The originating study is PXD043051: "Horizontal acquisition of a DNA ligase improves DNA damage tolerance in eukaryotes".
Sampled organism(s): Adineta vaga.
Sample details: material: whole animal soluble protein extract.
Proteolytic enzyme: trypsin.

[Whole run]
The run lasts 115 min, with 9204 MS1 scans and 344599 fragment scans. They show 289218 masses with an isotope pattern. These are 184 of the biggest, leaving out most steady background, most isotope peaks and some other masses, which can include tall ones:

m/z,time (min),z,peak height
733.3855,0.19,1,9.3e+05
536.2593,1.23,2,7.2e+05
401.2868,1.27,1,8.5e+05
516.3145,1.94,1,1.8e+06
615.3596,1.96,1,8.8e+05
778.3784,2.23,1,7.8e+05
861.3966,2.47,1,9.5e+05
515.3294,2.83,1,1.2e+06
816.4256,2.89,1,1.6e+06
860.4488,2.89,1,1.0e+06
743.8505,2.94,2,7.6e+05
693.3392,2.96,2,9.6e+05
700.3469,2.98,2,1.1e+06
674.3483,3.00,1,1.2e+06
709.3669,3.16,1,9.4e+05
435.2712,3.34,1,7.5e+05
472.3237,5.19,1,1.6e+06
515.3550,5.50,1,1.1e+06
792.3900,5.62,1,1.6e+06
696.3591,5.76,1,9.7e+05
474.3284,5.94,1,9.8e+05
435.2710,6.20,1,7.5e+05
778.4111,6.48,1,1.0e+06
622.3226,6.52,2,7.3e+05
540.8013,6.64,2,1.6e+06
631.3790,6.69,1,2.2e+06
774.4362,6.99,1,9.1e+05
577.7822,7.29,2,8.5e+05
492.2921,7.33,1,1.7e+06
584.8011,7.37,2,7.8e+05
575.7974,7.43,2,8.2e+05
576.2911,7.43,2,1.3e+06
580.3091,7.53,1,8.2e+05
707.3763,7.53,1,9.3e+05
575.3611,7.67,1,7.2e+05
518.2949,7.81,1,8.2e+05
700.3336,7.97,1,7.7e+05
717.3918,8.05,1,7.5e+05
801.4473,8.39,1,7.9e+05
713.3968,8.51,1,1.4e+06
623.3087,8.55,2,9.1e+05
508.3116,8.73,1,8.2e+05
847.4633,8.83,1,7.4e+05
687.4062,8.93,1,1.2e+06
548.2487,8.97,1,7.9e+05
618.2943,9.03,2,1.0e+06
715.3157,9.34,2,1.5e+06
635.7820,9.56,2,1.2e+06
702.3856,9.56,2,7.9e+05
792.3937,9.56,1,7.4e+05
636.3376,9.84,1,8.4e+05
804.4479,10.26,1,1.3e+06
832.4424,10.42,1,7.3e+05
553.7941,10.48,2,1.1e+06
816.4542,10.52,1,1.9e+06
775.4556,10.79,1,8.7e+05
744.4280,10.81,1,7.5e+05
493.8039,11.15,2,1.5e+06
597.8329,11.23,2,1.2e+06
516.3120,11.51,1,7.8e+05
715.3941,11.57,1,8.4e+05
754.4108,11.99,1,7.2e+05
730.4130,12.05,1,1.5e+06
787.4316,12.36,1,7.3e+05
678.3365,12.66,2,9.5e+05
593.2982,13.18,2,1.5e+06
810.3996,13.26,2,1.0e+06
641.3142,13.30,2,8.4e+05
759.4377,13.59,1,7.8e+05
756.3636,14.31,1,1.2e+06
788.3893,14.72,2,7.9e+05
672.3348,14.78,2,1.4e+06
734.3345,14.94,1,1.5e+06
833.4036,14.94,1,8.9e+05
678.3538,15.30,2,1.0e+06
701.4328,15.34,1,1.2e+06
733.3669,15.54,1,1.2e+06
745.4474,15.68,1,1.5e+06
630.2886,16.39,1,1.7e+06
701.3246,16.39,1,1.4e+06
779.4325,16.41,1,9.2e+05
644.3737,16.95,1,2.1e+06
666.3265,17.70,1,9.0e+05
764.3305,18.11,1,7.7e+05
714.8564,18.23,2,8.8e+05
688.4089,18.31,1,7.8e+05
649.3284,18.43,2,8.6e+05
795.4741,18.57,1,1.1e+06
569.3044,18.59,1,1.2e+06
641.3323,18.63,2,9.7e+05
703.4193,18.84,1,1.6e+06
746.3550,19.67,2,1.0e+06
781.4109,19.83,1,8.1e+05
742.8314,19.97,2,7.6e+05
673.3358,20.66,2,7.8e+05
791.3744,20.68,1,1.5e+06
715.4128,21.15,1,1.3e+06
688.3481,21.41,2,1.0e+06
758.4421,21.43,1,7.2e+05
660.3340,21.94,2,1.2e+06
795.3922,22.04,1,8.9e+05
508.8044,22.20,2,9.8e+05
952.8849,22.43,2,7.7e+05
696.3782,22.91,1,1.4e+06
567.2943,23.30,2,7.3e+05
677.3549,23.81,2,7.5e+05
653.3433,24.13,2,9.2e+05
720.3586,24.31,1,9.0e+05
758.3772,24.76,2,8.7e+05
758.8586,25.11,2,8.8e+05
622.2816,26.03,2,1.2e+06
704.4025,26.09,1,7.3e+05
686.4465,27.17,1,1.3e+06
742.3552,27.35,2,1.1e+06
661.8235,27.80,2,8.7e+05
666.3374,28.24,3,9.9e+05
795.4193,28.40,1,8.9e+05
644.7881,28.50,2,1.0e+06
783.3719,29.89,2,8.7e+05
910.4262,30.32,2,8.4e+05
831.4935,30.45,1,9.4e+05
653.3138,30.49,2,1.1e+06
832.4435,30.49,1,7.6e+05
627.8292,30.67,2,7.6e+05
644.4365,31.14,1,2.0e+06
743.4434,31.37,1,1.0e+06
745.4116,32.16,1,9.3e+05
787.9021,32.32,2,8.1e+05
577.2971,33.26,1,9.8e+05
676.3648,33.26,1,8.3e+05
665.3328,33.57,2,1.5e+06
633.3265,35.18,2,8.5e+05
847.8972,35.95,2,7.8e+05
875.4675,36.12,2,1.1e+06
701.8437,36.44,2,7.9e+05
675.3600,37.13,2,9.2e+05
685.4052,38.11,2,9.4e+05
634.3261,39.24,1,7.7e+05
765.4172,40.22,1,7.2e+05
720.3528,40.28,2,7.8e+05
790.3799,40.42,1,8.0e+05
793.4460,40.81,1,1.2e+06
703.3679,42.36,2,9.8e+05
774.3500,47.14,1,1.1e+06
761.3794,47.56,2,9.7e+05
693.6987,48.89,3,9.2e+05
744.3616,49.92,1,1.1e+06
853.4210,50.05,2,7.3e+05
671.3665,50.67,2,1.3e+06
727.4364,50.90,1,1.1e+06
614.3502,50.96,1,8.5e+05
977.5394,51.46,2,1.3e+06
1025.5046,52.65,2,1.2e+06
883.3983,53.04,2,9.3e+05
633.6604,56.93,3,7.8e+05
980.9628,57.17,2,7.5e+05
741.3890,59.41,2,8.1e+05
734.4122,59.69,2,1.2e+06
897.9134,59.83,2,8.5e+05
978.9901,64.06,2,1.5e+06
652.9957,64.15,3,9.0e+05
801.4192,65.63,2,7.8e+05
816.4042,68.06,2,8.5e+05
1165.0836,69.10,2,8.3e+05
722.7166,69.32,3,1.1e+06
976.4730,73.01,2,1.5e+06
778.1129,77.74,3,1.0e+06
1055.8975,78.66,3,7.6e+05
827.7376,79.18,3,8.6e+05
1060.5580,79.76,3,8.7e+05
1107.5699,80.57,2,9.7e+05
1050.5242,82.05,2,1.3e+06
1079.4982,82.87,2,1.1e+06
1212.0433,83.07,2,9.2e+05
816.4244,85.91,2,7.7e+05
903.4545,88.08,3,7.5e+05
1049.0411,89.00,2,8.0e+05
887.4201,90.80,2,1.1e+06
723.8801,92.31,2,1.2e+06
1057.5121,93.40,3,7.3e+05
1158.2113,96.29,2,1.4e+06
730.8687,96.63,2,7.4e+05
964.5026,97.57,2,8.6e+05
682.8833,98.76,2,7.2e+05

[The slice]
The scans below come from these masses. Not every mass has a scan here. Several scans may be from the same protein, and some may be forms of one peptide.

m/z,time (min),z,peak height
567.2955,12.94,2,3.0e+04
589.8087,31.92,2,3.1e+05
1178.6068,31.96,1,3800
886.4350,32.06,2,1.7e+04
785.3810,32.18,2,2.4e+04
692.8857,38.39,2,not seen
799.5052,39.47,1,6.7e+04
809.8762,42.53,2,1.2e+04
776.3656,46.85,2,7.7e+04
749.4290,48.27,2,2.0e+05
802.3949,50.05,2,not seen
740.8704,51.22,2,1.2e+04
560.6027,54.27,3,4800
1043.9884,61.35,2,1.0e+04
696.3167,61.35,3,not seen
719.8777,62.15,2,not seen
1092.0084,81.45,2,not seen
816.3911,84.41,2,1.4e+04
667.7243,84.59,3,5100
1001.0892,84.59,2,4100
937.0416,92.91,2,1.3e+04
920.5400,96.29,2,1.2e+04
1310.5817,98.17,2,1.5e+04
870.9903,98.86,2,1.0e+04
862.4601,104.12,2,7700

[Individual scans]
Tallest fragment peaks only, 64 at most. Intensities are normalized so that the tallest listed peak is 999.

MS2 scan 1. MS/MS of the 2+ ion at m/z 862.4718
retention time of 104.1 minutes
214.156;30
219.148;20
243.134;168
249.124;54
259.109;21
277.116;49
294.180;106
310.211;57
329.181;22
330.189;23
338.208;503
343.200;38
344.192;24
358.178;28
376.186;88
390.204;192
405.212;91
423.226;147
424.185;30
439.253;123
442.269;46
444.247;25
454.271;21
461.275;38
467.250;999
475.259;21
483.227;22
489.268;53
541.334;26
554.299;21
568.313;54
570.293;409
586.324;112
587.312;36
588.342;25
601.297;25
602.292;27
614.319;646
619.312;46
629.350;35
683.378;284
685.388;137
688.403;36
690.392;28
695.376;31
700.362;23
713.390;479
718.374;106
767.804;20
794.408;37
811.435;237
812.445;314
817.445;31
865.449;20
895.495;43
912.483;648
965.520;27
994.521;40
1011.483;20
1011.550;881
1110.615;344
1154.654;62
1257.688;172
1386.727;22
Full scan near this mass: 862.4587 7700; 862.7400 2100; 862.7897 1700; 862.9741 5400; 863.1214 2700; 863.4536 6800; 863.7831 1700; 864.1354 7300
Top candidate: (pyro)-QILEFVVTQLFEFK
Chance of being right: 99%
From: Uncharacterized protein (EDS130_LOCUS3129, A0A815NCB5, Adineta ricciae)
Fragment matches:
ion	m/z
b4	467.25
y8	1011.55
y7	912.48
b5	614.32
b3	338.21
b6	713.39
y4	570.29
y9	1110.62
b7	812.45
y5	683.38
y6	811.44
int LEF	390.20
y10	1257.69
int LE	243.13
y3	423.23
a6	685.39
a4	439.25
a5	586.32
y2	294.18
y3-H2O	405.21
int EFV	376.19
b10	1154.65
a3	310.21
int EF-CO	249.12
int LEFV	489.27
int EF	277.12
int VTQL	442.27
b8-H2O	895.50
y8-NH3	994.52
int TQL	343.20
y6-NH3	794.41
y10++	629.35
b6-H2O	695.38
int FEF	424.19
int EFV-H2O	358.18
int VTQ	329.18
y11	1386.73
int EFVV	475.26
int EF-H2O	259.11

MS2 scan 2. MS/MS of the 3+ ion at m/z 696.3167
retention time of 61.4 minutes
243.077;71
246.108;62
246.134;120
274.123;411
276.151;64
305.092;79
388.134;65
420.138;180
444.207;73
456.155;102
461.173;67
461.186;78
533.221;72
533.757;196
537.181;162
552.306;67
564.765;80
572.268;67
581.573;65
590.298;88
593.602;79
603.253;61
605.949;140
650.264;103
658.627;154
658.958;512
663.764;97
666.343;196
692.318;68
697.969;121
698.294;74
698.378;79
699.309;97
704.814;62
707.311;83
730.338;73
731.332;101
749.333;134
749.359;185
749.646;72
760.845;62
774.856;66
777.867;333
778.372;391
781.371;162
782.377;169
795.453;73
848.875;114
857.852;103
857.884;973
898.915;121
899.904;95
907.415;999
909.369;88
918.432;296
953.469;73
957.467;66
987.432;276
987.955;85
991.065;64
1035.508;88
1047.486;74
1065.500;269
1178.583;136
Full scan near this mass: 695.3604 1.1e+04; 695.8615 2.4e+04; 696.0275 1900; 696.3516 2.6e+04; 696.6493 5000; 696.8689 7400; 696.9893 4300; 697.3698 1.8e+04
Top candidate: LC(cam)VC(cam)GSTMIFHDNYLEK
Chance of being right: 99%
From: Uncharacterized protein (EDS130_LOCUS3129, A0A815NCB5, Adineta ricciae)
Fragment matches:
ion	m/z
y15++	907.42
y14++	857.88
b2	274.12
y13++ isotope	778.37
y13++	777.87
y7	918.43
y16++	987.43
y8	1065.50
y5	666.34
y12++	749.36
int C(cam)VC(cam)	420.14
y6	781.37
y16+++	658.63
y9	1178.58
y14-H2O++	848.88
b8	909.37
int C(cam)GS	305.09
y8-H2O	1047.49
b4	533.22
y4	552.31
int GST	246.11

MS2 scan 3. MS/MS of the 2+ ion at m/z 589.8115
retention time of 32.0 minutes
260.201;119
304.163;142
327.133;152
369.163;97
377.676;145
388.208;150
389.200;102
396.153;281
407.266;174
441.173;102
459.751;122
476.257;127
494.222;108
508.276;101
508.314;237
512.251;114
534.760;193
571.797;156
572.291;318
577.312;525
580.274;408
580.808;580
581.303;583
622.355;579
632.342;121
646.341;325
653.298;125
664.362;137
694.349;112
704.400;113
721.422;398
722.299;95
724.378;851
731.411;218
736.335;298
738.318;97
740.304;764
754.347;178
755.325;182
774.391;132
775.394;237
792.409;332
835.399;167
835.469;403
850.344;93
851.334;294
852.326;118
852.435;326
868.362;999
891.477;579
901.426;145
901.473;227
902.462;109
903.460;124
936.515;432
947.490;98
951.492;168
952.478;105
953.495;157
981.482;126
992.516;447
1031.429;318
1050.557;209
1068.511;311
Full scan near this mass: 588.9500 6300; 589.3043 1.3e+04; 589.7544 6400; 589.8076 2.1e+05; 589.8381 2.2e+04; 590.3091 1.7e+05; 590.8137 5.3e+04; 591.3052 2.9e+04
Top candidate: QNTNVNTFLK
Chance of being right: 99%
From: Uncharacterized protein (EDS130_LOCUS3129, A0A815NCB5, Adineta ricciae)
Fragment matches:
ion	m/z
prec-NH3++	581.30
prec-H2O++	580.81
y5	622.36
y8	936.52
y7	835.47
y6	721.42
y4	508.31
y9	1050.56
b7-NH3	755.33
b7-H2O	754.35
y3	407.27
b3-NH3	327.13
b8-H2O	901.43
b6-H2O	653.30
y8-H2O++	459.75
y2	260.20
y6-NH3	704.40
b4-NH3	441.17

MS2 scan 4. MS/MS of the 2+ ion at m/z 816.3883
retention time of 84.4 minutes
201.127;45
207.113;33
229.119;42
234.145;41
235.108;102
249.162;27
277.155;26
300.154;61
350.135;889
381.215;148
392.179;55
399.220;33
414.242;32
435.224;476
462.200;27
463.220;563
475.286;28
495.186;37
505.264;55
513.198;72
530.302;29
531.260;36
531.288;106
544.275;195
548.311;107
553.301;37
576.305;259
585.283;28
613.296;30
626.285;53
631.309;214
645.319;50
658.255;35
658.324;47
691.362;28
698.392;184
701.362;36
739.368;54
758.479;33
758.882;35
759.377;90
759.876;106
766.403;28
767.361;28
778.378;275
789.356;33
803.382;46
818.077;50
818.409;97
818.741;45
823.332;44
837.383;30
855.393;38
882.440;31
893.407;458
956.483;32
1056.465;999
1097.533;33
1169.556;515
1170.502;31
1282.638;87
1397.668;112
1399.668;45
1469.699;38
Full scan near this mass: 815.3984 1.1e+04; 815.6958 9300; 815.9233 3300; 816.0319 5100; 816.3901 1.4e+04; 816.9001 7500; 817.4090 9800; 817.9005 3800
Top candidate: YAS(fo)ILYDPQSQYR
Chance of being right: 90%
From: trimethyllysine dioxygenase (IZO911_LOCUS2645, A0A813MQE1, Adineta steineri)
Fragment matches:
ion	m/z
y8	1056.47
b3	350.14
b4	463.22
y9	1169.56
a4	435.22
y7	893.41
y6	778.38
b5	576.31
y11	1397.67
a5	548.31
b2	235.11
y10	1282.64
int AS(fo)I	300.15
int LYD	392.18
int S(fo)ILY	505.26
b6	739.37
int S(fo)I	229.12
a2	207.11
y9++	585.28
int LY-CO	249.16
int LY	277.16

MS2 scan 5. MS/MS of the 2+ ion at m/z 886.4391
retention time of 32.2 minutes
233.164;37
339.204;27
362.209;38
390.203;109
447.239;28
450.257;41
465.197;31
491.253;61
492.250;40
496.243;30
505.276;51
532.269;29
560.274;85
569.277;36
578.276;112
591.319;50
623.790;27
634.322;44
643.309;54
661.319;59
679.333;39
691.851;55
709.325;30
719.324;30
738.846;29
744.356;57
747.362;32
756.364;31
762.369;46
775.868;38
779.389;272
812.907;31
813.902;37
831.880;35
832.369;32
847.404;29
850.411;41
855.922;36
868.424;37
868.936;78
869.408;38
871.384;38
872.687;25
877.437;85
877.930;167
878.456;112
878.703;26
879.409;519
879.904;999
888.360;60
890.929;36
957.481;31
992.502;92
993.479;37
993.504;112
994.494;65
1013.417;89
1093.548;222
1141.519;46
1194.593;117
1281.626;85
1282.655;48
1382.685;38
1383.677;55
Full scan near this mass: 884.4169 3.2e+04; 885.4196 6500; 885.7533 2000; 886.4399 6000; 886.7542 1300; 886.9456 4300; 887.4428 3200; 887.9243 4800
Top candidate: FLETSTTNVNTNTTTK
Chance of being right: 99%
From: Uncharacterized protein (BJG266_LOCUS29206, A0A814Y3S9, Adineta steineri)
Fragment matches:
ion	m/z
y7	779.39
y10	1093.55
prec-NH3++	877.93
y11	1194.59
b5	578.28
y8	878.46
y9 isotope	993.50
b3	390.20
y9	992.50
b5-H2O	560.27
prec-H2O++	877.44
y12	1281.63
b4	491.25
b6-H2O	661.32
y13 isotope	1383.68
y13++	691.85
b7-H2O	762.37
y4	450.26
b6	679.33
a3	362.21
y13	1382.69
b9	993.48
a2	233.16
y14-H2O++	747.36
y14++	756.36
y15++	812.91

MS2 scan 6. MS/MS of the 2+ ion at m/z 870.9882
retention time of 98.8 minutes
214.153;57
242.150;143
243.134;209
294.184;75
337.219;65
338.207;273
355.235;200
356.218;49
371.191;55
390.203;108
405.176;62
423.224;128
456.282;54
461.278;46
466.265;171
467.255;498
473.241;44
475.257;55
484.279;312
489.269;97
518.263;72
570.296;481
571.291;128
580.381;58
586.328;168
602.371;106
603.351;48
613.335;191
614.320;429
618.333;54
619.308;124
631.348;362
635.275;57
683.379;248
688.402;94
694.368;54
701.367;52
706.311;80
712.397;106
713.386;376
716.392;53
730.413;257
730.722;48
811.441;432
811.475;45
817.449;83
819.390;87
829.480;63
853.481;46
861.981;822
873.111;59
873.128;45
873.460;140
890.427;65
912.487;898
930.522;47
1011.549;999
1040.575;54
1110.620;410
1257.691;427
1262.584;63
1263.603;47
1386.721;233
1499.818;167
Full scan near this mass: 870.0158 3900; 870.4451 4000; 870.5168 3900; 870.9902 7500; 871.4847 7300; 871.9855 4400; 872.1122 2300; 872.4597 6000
Relative to scan 1, this peptide measures about 17.03 Da heavier. The peaks in common include that scan's y4, y5, y6, y7, y8, y9, y10 and y11. Moved by the same mass: scan 1's b3 to 355.24, b4 to 484.28, b5 to 631.35, b6 to 730.41, b7 to 829.48.
Top candidate: QILEFVVTQLFEFK
Chance of being right: 99%
From: Uncharacterized protein (EDS130_LOCUS3129, A0A815NCB5, Adineta ricciae)
Fragment matches:
ion	m/z
y8	1011.55
y7	912.49
prec-H2O++	861.98
b4-NH3	467.26
y4	570.30
y6	811.44
b5-NH3	614.32
y10	1257.69
y9	1110.62
b6-NH3	713.39
b5	631.35
b4	484.28
b3-NH3	338.21
b6	730.41
y5	683.38
y11	1386.72
int LE	243.13
b3	355.24
b5-H2O	613.34
b4-H2O	466.27
y12	1499.82
b2	242.15
y3	423.22
int LEF	390.20
b6-H2O	712.40
int LEFV	489.27
y2	294.18
int QLFE	518.26
b3-H2O	337.22
b7	829.48
a2	214.15
int EFVV	475.26
b9-H2O	1040.58
a4	456.28
int ILE	356.22
a5	603.35
b8	930.52
b7-H2O	811.48

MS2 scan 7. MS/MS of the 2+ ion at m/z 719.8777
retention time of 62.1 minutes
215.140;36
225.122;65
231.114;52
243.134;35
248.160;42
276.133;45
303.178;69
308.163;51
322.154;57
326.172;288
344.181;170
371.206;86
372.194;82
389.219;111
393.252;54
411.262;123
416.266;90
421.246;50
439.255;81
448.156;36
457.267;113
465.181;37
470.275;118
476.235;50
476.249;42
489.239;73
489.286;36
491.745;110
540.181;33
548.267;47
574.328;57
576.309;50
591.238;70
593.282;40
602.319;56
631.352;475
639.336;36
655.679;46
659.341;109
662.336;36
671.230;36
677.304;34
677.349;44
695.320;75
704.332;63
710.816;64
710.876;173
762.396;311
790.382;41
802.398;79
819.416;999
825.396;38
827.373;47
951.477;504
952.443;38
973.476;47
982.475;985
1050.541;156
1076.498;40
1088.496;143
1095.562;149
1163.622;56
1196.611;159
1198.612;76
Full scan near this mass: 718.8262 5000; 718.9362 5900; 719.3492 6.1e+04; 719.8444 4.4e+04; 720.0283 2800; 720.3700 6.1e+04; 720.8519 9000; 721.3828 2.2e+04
Top candidate: EITIYGMGSALQR
Chance of being right: 99%
From: Ribonuclease P protein subunit p20 (EDS130_LOCUS19822, A0A814NWN8, Adineta ricciae)
Fragment matches:
ion	m/z
y8	819.42
y9	982.48
y6	631.35
y7	762.40
b3-H2O	326.17
prec-H2O++	710.88
b3	344.18
y11	1196.61
y10	1095.56
y4-NH3	470.28
b4	457.27
y9++	491.75
b6-H2O	659.34
y3	416.27
b4-H2O	439.26
y8-NH3	802.40
y2	303.18
b2-H2O	225.12
y5	574.33
b5-H2O	602.32
b6	677.35
b7-H2O	790.38
b9	952.44
a2	215.14
b2	243.13

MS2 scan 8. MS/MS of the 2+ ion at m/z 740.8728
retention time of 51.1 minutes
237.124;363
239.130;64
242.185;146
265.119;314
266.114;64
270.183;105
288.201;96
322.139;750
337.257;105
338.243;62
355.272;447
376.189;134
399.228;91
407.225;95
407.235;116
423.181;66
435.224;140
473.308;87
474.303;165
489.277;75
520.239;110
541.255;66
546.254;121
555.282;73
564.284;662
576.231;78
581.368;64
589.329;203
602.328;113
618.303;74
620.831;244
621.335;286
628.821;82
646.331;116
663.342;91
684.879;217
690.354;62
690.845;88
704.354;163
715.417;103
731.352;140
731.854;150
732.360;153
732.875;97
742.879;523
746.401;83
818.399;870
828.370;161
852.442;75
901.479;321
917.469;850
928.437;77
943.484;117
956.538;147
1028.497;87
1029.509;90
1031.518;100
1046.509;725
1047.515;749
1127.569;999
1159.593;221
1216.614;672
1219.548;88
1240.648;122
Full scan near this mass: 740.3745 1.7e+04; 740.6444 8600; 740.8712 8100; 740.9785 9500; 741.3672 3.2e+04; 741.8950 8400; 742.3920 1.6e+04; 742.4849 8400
Top candidate: TYGIEVNDDSVIR
Chance of being right: 99%
From: Uncharacterized protein (EDS130_LOCUS3129, A0A815NCB5, Adineta ricciae)
Fragment matches:
ion	m/z
y7	818.40
y8	917.47
b3	322.14
y9 isotope	1047.52
y9	1046.51
y11	1216.61
a2	237.12
b2	265.12
y10	1159.59
y5	589.33
y4	474.30
y6	704.35
prec-NH3++	732.36
prec-H2O++	731.85
b4	435.22
b5-H2O	546.25
y2	288.20
a4	407.23
y9-H2O isotope	1029.51
y9-H2O	1028.50

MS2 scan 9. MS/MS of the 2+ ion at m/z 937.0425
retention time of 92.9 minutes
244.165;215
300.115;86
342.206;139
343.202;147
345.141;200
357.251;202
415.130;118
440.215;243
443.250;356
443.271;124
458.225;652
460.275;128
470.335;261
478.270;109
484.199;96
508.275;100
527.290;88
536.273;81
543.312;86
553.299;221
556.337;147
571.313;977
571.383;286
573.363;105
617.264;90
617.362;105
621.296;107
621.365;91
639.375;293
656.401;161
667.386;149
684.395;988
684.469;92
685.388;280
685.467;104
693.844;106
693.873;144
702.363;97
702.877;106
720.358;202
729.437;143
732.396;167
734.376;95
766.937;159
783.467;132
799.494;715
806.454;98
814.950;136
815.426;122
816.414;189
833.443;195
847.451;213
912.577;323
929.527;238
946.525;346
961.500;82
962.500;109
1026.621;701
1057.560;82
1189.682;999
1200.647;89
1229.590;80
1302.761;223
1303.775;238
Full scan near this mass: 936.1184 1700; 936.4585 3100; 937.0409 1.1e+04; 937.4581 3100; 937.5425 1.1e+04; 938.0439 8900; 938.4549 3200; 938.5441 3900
Top candidate: LLDTQLYNLDLTLIPK
Chance of being right: 99%
From: Uncharacterized protein (EDS130_LOCUS3129, A0A815NCB5, Adineta ricciae)
Fragment matches:
ion	m/z
y10	1189.68
b6	684.40
b5	571.31
y7	799.49
y9	1026.62
int LDTQ	458.23
b4	443.25
y8	912.58
y5	571.38
y4	470.34
y11 isotope	1303.78
y11	1302.76
b5-H2O	553.30
y2	244.17
b7	847.45
y3	357.25
int DTQ	345.14
a6	656.40
b3	342.21
y14-H2O++	814.95
y6	684.47
a5	543.31
b9-NH3	1057.56
b8	961.50

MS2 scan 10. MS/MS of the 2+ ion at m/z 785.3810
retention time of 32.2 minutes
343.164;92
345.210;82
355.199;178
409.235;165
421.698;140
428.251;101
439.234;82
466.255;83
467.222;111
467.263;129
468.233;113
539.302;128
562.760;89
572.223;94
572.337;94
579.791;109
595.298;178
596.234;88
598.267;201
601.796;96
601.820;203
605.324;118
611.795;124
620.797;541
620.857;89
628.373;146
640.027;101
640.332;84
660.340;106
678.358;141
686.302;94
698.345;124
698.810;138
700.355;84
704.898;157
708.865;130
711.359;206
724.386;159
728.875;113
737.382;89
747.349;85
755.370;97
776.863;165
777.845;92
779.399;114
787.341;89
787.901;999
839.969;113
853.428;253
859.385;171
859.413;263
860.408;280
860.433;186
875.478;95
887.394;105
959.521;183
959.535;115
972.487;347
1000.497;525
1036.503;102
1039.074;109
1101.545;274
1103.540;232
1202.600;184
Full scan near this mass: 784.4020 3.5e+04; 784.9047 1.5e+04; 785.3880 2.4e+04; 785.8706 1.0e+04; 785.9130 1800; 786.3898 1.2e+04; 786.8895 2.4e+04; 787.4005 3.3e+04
Top candidate: DTIHMIYTEGHPR
Chance of being right: 99%
From: BNR repeat-containing family member (EDS130_LOCUS27198, A0A814Z1T1, Adineta ricciae)
Fragment matches:
ion	m/z
y10++	620.80
y8	972.49
y7	859.41
y9	1103.54
b6	711.36
b5	598.27
y5	595.30
y3	409.24
prec-NH3++	776.86
y7-NH3++	421.70
y10-H2O++	611.80
b4	467.22
y4	466.26
a4	439.23

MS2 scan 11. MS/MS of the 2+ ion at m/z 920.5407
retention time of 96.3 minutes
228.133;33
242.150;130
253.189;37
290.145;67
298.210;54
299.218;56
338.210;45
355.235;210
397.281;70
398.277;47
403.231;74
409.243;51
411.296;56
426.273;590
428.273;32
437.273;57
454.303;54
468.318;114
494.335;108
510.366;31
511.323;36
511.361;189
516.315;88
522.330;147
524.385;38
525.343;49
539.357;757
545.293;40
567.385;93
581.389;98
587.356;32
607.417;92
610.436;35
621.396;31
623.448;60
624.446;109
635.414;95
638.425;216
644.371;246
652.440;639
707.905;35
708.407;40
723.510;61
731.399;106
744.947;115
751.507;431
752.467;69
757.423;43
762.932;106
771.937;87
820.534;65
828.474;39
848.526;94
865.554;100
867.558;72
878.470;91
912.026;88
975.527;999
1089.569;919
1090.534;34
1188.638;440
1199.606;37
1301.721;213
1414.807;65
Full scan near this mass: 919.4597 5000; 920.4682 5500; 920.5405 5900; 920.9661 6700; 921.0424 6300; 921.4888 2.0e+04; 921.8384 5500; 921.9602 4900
Top candidate: AIVQLLINPFSGALIDR
Chance of being right: 95%
From: Major facilitator superfamily (MFS) profile domain-containing protein (VCS650_LOCUS30659, A0A815DAU3, Adineta steineri)
Fragment matches:
ion	m/z
y9	975.53
y10	1089.57
b7	751.51
y6	644.37
b6	638.43
int QLL	355.24
int GAL	242.15
int QLLI	468.32
y7	731.40
b8	865.55
b8-NH3	848.53
y8	878.47
y4	516.32
prec-NH3++	912.03
y3	403.23
y2	290.15
a7	723.51
int IVQL	454.30
b5	525.34
y10++	545.29
y15++	828.47
y5	587.36
b6-NH3	621.40

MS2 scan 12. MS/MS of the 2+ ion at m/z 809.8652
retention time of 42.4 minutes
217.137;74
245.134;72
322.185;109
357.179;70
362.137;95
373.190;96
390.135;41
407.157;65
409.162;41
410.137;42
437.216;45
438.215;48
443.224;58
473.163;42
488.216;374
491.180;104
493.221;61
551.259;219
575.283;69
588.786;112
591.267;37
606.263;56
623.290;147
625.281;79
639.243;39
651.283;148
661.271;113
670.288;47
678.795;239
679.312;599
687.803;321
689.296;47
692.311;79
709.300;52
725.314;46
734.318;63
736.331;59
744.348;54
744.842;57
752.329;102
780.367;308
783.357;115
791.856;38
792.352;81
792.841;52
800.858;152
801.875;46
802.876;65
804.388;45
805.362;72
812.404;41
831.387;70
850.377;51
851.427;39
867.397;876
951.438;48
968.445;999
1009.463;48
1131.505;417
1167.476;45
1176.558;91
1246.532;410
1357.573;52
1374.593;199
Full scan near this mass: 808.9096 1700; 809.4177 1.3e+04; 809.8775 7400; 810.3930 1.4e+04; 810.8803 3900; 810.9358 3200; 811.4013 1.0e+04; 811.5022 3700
Top candidate: MLQDYTSTQNDFR
Chance of being right: 99%
From: Uncharacterized protein (BJG266_LOCUS29206, A0A814Y3S9, Adineta steineri)
Fragment matches:
ion	m/z
y8	968.45
y7	867.40
y5	679.31
y9	1131.51
y10	1246.53
b4	488.22
y11++	687.80
y6	780.37
y11-H2O++	678.80
y4	551.26
y11	1374.59
prec-H2O++	800.86
b5	651.28
a5	623.29
y2	322.19
b6	752.33
b3	373.19
a2	217.14
b2	245.13
int LQD	357.18
int QDY	407.16
b6-H2O	734.32
y12++	744.35
y11-NH3	1357.57
y7-NH3	850.38
y3	437.22

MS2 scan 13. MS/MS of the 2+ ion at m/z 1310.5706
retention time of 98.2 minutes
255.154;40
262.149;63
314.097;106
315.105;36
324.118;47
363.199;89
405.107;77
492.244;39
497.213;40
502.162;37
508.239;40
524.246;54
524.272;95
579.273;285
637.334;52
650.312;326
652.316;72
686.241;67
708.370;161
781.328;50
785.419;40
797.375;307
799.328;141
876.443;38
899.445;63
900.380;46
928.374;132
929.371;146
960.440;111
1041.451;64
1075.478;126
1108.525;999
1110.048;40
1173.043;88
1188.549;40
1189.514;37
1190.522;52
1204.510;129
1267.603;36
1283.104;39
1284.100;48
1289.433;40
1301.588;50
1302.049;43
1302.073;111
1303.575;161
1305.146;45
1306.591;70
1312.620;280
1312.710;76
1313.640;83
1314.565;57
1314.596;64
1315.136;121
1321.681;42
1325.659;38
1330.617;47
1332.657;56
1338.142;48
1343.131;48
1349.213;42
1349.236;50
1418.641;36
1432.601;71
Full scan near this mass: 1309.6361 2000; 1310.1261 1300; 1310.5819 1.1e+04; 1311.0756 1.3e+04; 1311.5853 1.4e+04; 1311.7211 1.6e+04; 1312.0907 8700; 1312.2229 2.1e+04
Top candidate: DC(cam)EPPSLELFDLEDYFASETSR
Chance of being right: 99%
From: a variant or close relative of Uncharacterized protein (EDS130_LOCUS3129, A0A815NCB5, Adineta ricciae)
Fragment matches:
ion	m/z
y19++	1108.53
y6	650.31
y7	797.38
y5	579.27
b11	1303.58
b8 isotope	929.37
b7	799.33
b8	928.37
y10	1204.51
y9	1075.48
y8	960.44
int PPSLE	524.27
y3	363.20
y20++	1173.04
b3	405.11
y12	1432.60
b6	686.24
b9	1041.45
y2	262.15
b7-H2O	781.33
prec-H2O++	1301.59
a8	900.38
prec-NH3++	1302.05
y4	492.24
b4	502.16

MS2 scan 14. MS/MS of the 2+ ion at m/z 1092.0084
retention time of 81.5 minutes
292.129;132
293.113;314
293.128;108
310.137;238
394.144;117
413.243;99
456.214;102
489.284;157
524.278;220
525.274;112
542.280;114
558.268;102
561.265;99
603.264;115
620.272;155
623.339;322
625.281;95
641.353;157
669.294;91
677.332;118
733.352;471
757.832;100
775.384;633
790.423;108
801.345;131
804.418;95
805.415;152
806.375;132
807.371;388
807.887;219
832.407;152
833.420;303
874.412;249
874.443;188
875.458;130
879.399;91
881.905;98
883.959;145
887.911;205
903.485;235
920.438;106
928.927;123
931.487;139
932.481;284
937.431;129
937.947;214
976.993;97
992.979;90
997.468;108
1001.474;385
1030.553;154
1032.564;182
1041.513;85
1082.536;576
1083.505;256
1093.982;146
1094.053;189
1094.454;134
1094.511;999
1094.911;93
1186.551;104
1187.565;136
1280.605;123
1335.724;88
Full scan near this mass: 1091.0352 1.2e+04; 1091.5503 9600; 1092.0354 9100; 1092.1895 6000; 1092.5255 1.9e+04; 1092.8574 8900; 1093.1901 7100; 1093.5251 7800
Top candidate: not identified

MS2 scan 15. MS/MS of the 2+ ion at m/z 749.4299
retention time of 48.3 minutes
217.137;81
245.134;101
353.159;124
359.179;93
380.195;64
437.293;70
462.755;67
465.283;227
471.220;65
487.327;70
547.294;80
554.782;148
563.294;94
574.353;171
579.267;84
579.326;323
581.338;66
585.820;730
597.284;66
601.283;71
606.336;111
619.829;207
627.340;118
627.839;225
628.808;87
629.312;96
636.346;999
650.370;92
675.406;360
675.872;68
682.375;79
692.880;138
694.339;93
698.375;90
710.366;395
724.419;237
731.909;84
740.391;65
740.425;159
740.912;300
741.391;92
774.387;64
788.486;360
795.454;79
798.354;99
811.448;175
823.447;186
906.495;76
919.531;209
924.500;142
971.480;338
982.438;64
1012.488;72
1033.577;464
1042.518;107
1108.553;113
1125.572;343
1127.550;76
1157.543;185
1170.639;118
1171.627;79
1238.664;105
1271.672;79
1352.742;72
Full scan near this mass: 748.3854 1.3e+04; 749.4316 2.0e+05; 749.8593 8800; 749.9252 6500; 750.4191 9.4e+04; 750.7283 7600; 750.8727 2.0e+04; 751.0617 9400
Top candidate: LITHNMLTSNILK
Chance of being right: 99%
From: Uncharacterized protein (XAT740_LOCUS4761, A0A813V766, Adineta ricciae)
Fragment matches:
ion	m/z
y11++	636.35
y10++	585.82
y9	1033.58
b6	710.37
y6	675.41
y7	788.49
b10	1125.57
b5	579.33
prec-NH3++	740.91
b4	465.28
y11-NH3++	627.84
y8	919.53
b11++	619.83
b7	823.45
y5	574.35
prec-H2O++	740.43
b10-NH3++	554.78
b8	924.50
y12++	692.88
int THN	353.16
y10	1170.64
y11-H2O++	627.34
b10-NH3	1108.55
b11	1238.66
int ML	245.13
b10++	563.29
int NML	359.18
int ML-CO	217.14
a7	795.45
y11	1271.67
a6	682.38
b8-H2O	906.50
y4	487.33
b8++	462.76

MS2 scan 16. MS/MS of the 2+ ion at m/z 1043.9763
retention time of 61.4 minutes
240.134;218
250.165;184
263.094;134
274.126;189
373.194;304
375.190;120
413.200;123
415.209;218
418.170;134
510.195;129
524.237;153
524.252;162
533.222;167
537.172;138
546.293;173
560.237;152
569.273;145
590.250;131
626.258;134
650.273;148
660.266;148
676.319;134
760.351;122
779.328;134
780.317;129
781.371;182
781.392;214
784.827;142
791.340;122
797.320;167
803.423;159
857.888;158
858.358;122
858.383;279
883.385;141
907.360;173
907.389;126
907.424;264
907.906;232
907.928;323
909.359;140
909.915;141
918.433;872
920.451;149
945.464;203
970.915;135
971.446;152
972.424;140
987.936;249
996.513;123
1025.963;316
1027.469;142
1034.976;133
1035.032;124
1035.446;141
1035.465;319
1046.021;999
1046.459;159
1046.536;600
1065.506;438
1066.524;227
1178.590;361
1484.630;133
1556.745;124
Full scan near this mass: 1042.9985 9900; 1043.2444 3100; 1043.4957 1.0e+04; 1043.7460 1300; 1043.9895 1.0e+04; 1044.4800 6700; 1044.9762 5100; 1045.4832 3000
The same neutral mass as scan 2, at another charge and at about the same time. Shared peaks include scan 2's b4, b8, y6, y7, y8, y9, y14++ and y15++.
Top candidate: LC(cam)VC(cam)GSTMIFHDNYLEK
Chance of being right: 99%
From: Uncharacterized protein (EDS130_LOCUS3129, A0A815NCB5, Adineta ricciae)
Fragment matches:
ion	m/z
y7	918.43
y8	1065.51
y9	1178.59
y15++ isotope	907.93
prec-NH3++	1035.47
b3	373.19
y14++ isotope	858.38
y15++	907.42
b2	274.13
y6	781.37
b4	533.22
y8-H2O++	524.25
y14++	857.89
b8	909.36
b16++	970.92
prec-H2O++	1034.98
b5	590.25

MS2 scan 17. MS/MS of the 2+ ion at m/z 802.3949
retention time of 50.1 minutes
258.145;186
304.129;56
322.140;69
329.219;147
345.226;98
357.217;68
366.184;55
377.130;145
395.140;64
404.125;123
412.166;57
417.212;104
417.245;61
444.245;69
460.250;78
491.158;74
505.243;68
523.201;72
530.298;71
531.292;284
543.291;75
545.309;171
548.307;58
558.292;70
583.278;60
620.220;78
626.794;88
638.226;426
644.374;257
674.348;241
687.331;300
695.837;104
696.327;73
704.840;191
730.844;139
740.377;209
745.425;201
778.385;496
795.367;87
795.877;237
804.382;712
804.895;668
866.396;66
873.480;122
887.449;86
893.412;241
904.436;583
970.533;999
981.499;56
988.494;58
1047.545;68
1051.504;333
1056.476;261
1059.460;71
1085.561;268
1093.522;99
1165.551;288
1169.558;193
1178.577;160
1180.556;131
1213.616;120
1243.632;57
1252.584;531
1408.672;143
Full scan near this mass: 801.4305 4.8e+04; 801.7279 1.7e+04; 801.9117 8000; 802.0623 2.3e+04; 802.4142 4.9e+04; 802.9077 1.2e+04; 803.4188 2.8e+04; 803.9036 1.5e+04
Compared with scan 4, this peptide measures about 27.99 Da lighter. The peaks in common include that scan's y6, y7, y8 and y9. Moved by the same mass: scan 4's b3 to 322.14, b5 to 548.31.
Top candidate: YASILYDPQSQYR
Chance of being right: 99%
From: trimethyllysine dioxygenase (IZO911_LOCUS2645, A0A813MQE1, Adineta steineri)
Fragment matches:
ion	m/z
y6	778.39
b9	1051.50
y8	1056.48
y7	893.41
y9	1169.56
b4-H2O	417.21
b5-H2O	530.30
b3	322.14
b5	548.31
b3-H2O	304.13

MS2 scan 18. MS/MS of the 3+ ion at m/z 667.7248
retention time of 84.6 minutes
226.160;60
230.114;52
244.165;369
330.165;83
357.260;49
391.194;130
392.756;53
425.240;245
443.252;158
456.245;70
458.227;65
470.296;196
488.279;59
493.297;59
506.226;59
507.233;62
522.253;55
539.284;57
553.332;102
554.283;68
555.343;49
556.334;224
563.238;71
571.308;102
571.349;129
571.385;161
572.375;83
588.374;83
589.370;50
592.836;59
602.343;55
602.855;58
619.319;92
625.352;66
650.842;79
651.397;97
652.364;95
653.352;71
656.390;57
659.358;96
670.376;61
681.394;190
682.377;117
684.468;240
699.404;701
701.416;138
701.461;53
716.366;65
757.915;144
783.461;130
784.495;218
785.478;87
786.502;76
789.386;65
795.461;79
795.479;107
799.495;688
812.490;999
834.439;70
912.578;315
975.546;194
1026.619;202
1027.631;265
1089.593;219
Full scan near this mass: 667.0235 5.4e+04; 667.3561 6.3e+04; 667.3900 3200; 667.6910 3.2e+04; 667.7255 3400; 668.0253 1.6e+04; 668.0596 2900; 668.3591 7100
Against scan 9, the neutral mass is about 128.08 Da heavier. The peaks in common include that scan's y2, y5, y6, y7, y8 and y9. Shifted by that mass: scan 9's b3 to 470.30 (b4 here), b5 to 699.40 (b6 here), b6 to 812.49 (b7 here), b7 to 975.55 (b8 here), b8 to 1089.59 (b9 here).
Top candidate: KLLDTQLYNLDLTLIPK
Chance of being right: 99%
From: Uncharacterized protein (EDS130_LOCUS3129, A0A815NCB5, Adineta ricciae)
Fragment matches:
ion	m/z
b7	812.49
b6	699.40
y7	799.50
y2	244.17
y8	912.58
y6	684.47
b9	1089.59
a7	784.50
y9	1026.62
b4	470.30
b8	975.55
b6-H2O	681.39
y5	571.39
int LLDT	443.25
b13-NH3++	757.92
b5	571.35
b6-NH3	682.38
b5-H2O	553.33
b11++	659.36
int LDT	330.17
b11-NH3++	650.84
b7-NH3	795.46
int NLDL	456.25
int LDTQ	458.23
b8++	488.28
b10-H2O++	592.84
int YNLD	506.23
int TQ	230.11

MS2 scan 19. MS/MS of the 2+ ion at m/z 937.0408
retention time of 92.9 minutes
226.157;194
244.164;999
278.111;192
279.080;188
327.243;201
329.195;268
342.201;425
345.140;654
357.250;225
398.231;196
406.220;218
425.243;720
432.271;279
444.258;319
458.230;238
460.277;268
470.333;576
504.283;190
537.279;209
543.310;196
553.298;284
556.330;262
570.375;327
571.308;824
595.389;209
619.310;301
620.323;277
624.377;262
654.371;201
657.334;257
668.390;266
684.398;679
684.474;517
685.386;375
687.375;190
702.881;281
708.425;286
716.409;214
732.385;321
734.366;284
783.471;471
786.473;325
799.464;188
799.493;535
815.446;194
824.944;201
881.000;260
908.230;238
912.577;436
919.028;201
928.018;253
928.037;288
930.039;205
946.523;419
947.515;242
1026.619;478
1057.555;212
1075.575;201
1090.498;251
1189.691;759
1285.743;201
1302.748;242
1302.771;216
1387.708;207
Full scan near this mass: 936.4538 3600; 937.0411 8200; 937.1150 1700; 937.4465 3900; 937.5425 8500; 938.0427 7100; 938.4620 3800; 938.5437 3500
The same precursor as scan 9 and at about the same time. The peaks in common include that scan's y3, y4, y6, y7, y8, y9, y10 and y11.
Top candidate: LLDTQLYNLDLTLIPK
Chance of being right: 99%
From: Uncharacterized protein (EDS130_LOCUS3129, A0A815NCB5, Adineta ricciae)
Fragment matches:
ion	m/z
y2	244.16
b5	571.31
y10	1189.69
b4-H2O	425.24
b6	684.40
int DTQ	345.14
y4	470.33
y7	799.49
y6	684.47
y9	1026.62
y8	912.58
b3	342.20
prec-H2O++	928.04
b5-H2O	553.30
y3	357.25
y11	1302.77
b9-NH3	1057.56
y11-NH3	1285.74
a5	543.31
y2-H2O	226.16
y14-NH3++	815.45
int YN	278.11
int LYNL	504.28

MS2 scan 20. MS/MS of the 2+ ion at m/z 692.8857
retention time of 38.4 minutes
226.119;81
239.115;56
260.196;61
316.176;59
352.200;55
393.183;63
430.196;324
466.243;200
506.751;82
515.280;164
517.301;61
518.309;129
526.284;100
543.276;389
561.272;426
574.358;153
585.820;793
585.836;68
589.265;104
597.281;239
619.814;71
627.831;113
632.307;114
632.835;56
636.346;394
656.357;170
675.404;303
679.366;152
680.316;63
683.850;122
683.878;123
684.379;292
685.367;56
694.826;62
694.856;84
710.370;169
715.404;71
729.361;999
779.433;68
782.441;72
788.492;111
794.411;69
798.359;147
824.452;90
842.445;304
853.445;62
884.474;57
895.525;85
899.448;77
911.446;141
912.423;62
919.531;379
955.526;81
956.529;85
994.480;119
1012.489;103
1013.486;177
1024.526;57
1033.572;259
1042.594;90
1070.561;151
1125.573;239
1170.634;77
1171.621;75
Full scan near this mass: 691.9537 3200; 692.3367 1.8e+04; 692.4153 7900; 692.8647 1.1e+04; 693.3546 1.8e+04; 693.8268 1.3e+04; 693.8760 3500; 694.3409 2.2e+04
Compared with scan 15, the neutral mass is about 113.09 Da lighter. Recurring here: that scan's y5, y6, y7, y8, y9, y10, y10++ and y11++. Moved by the same mass: that scan's b4 to 352.20 (b3 here), b5 to 466.24 (b4 here), b6 to 597.28 (b5 here), b7 to 710.37 (b6 here), b10 to 1012.49 (b9 here).
Top candidate: ITHNMLTSNILK
Chance of being right: 99%
From: Uncharacterized protein (XAT740_LOCUS4761, A0A813V766, Adineta ricciae)
Fragment matches:
ion	m/z
y10++	585.82
y11++	636.35
y8	919.53
y6	675.40
prec-NH3++	684.38
y9	1033.57
b10	1125.57
b5	597.28
b4	466.24
b6	710.37
y5	574.36
prec-H2O++	683.88
b9-H2O	994.48
y11-NH3++	627.83
y7	788.49
b9	1012.49
b9++	506.75
y10	1170.63
y2	260.20
int TH	239.12
b3	352.20

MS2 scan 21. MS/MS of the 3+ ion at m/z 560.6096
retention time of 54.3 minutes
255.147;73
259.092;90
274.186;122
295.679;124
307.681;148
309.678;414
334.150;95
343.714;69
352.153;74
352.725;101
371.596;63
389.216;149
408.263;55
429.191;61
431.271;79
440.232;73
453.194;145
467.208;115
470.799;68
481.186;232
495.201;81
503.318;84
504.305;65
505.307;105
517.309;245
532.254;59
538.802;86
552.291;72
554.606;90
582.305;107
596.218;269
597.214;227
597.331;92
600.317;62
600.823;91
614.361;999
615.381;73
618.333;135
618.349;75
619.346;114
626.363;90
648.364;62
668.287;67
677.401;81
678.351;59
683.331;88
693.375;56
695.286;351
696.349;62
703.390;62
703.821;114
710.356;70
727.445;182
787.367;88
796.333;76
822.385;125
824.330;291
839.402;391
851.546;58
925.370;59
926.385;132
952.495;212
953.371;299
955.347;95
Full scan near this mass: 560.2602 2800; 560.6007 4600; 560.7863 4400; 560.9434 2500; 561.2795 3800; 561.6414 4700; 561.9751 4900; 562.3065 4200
Top candidate: C(pyrocam)SLHDVEELPKDVR
Chance of being right: 70%
From: Uncharacterized protein (EDS130_LOCUS3129, A0A815NCB5, Adineta ricciae), if the peptide is right
Fragment matches:
ion	m/z
y5	614.36
b6	695.29
b8	953.37
b7	824.33
b5	596.22
y4	517.31
b4	481.19
y6	727.45
y3	389.22
y5++	307.68
a4	453.19
y2	274.19
b12++	703.82
y5-NH3	597.33
y10++ isotope	600.82
int EE	259.09
prec-H2O+++	554.61
a7	796.33
y10++	600.32
a8	925.37

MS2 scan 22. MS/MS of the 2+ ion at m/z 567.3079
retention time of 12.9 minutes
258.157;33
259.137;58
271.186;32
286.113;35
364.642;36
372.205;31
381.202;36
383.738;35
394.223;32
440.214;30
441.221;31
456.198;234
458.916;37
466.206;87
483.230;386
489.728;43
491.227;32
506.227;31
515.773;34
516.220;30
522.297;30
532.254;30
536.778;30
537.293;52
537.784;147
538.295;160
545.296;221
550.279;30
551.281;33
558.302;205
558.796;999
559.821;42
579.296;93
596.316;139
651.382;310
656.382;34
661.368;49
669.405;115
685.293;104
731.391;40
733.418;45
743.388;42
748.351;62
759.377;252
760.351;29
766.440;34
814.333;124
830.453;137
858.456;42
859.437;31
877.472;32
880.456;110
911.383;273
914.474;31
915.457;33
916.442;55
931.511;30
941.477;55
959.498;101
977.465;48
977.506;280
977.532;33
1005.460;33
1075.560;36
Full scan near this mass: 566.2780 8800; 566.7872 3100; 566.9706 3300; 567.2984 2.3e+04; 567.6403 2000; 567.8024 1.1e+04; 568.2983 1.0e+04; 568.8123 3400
Top candidate: RPNDIYVTR
Chance of being right: 99%
From: Ribonuclease P protein subunit p20 (EDS130_LOCUS19822, A0A814NWN8, Adineta ricciae)
Fragment matches:
ion	m/z
prec-NH3++	558.80
b4	483.23
y5	651.38
y8	977.51
b6	759.38
prec-H2O++	558.30
y4	538.30
b5	596.32
a7	830.45
y7	880.46
b8	959.50
b5-NH3	579.30
b4-NH3	466.21
y2-NH3	259.14
b8-H2O	941.48
b7	858.46
y2-H2O	258.16
int NDIY	506.23
int PNDI	440.21

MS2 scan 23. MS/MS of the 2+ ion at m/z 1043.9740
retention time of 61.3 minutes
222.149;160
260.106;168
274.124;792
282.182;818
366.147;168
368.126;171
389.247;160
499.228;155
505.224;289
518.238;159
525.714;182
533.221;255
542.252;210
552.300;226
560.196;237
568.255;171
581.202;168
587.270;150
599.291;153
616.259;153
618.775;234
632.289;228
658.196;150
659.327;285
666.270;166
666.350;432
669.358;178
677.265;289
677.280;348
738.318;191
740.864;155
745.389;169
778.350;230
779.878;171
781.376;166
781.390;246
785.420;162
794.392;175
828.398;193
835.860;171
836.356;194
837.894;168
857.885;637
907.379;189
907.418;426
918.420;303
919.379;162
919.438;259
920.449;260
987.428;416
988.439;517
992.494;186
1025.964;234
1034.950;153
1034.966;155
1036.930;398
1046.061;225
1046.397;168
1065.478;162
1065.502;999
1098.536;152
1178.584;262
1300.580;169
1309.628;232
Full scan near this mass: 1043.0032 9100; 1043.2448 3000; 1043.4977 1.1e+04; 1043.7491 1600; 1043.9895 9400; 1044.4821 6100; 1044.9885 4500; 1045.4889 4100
The same precursor as scan 16 and at about the same time. The peaks in common include that scan's b2, b4, y6, y7, y8, y9, y14++ and y15++.
Top candidate: LC(cam)VC(cam)GSTMIFHDNYLEK
Chance of being right: 99%
From: Uncharacterized protein (EDS130_LOCUS3129, A0A815NCB5, Adineta ricciae)
Fragment matches:
ion	m/z
y8	1065.50
b2	274.12
y14++	857.89
y5	666.35
y15++	907.42
y16++	987.43
b6	677.28
y7	918.42
a4	505.22
y9	1178.58
b4	533.22
y10	1309.63
y4	552.30
y6	781.38
prec-H2O++	1034.97

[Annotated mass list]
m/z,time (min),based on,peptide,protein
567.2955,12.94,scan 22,RPNDIYVTR,Ribonuclease P protein subunit p20 (A0A814NWN8)
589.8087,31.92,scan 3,QNTNVNTFLK,Uncharacterized protein (A0A815NCB5)
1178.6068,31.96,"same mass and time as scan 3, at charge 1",QNTNVNTFLK,Uncharacterized protein (A0A815NCB5)
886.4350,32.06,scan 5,FLETSTTNVNTNTTTK,Uncharacterized protein (A0A814Y3S9)
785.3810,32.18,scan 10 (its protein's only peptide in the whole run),DTIHMIYTEGHPR,BNR repeat-containing family member (A0A814Z1T1) (rests on one peptide)
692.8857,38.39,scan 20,ITHNMLTSNILK,Uncharacterized protein (A0A813V766)
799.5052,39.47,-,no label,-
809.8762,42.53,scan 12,MLQDYTSTQNDFR,Uncharacterized protein (A0A814Y3S9)
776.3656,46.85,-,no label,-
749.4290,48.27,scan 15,LITHNMLTSNILK,Uncharacterized protein (A0A813V766)
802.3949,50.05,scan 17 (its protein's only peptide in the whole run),YASILYDPQSQYR,trimethyllysine dioxygenase (A0A813MQE1) (rests on one peptide)
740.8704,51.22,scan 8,TYGIEVNDDSVIR,Uncharacterized protein (A0A815NCB5)
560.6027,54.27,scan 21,C(pyrocam)SLHDVEELPKDVR (uncertain),"Uncharacterized protein (A0A815NCB5), if the peptide is right"
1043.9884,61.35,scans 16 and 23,LC(cam)VC(cam)GSTMIFHDNYLEK,Uncharacterized protein (A0A815NCB5)
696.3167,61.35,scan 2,LC(cam)VC(cam)GSTMIFHDNYLEK,Uncharacterized protein (A0A815NCB5)
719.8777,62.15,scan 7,EITIYGMGSALQR,Ribonuclease P protein subunit p20 (A0A814NWN8)
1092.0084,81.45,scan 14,no label,-
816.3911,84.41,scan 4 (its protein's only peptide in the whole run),YAS(fo)ILYDPQSQYR,trimethyllysine dioxygenase (A0A813MQE1) (rests on one peptide)
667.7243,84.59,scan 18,KLLDTQLYNLDLTLIPK,Uncharacterized protein (A0A815NCB5)
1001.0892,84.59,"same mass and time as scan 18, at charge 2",KLLDTQLYNLDLTLIPK,Uncharacterized protein (A0A815NCB5)
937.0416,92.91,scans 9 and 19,LLDTQLYNLDLTLIPK,Uncharacterized protein (A0A815NCB5)
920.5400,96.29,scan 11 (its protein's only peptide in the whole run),AIVQLLINPFSGALIDR,Major facilitator superfamily (MFS) profile domain-containing protein (A0A815DAU3) (rests on one peptide)
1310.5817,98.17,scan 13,DC(cam)EPPSLELFDLEDYFASETSR,a variant or close relative of Uncharacterized protein (A0A815NCB5)
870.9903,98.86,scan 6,QILEFVVTQLFEFK,Uncharacterized protein (A0A815NCB5)
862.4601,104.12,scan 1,(pyro)-QILEFVVTQLFEFK,Uncharacterized protein (A0A815NCB5)

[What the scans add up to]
- Scans 1, 2, 3, 6, 8, 9, 13, 16, 18, 19 and 23: 7 peptides of Uncharacterized protein (EDS130_LOCUS3129, A0A815NCB5, Adineta ricciae) or of its close relatives. Scan 21 may belong here too.
- Scans 5 and 12: 2 peptides of Uncharacterized protein (BJG266_LOCUS29206, A0A814Y3S9, Adineta steineri). These scans cover residues 195-207 and 267-282 of its 282 residues.
- Scans 7 and 22: 2 peptides of Ribonuclease P protein subunit p20 (EDS130_LOCUS19822, A0A814NWN8, Adineta ricciae). These scans cover residues 27-35 and 58-70 of its 133 residues.
- Scans 15 and 20: 2 peptides of Uncharacterized protein (XAT740_LOCUS4761, A0A813V766, Adineta ricciae). These scans cover residues 600-612 of its 1019 residues.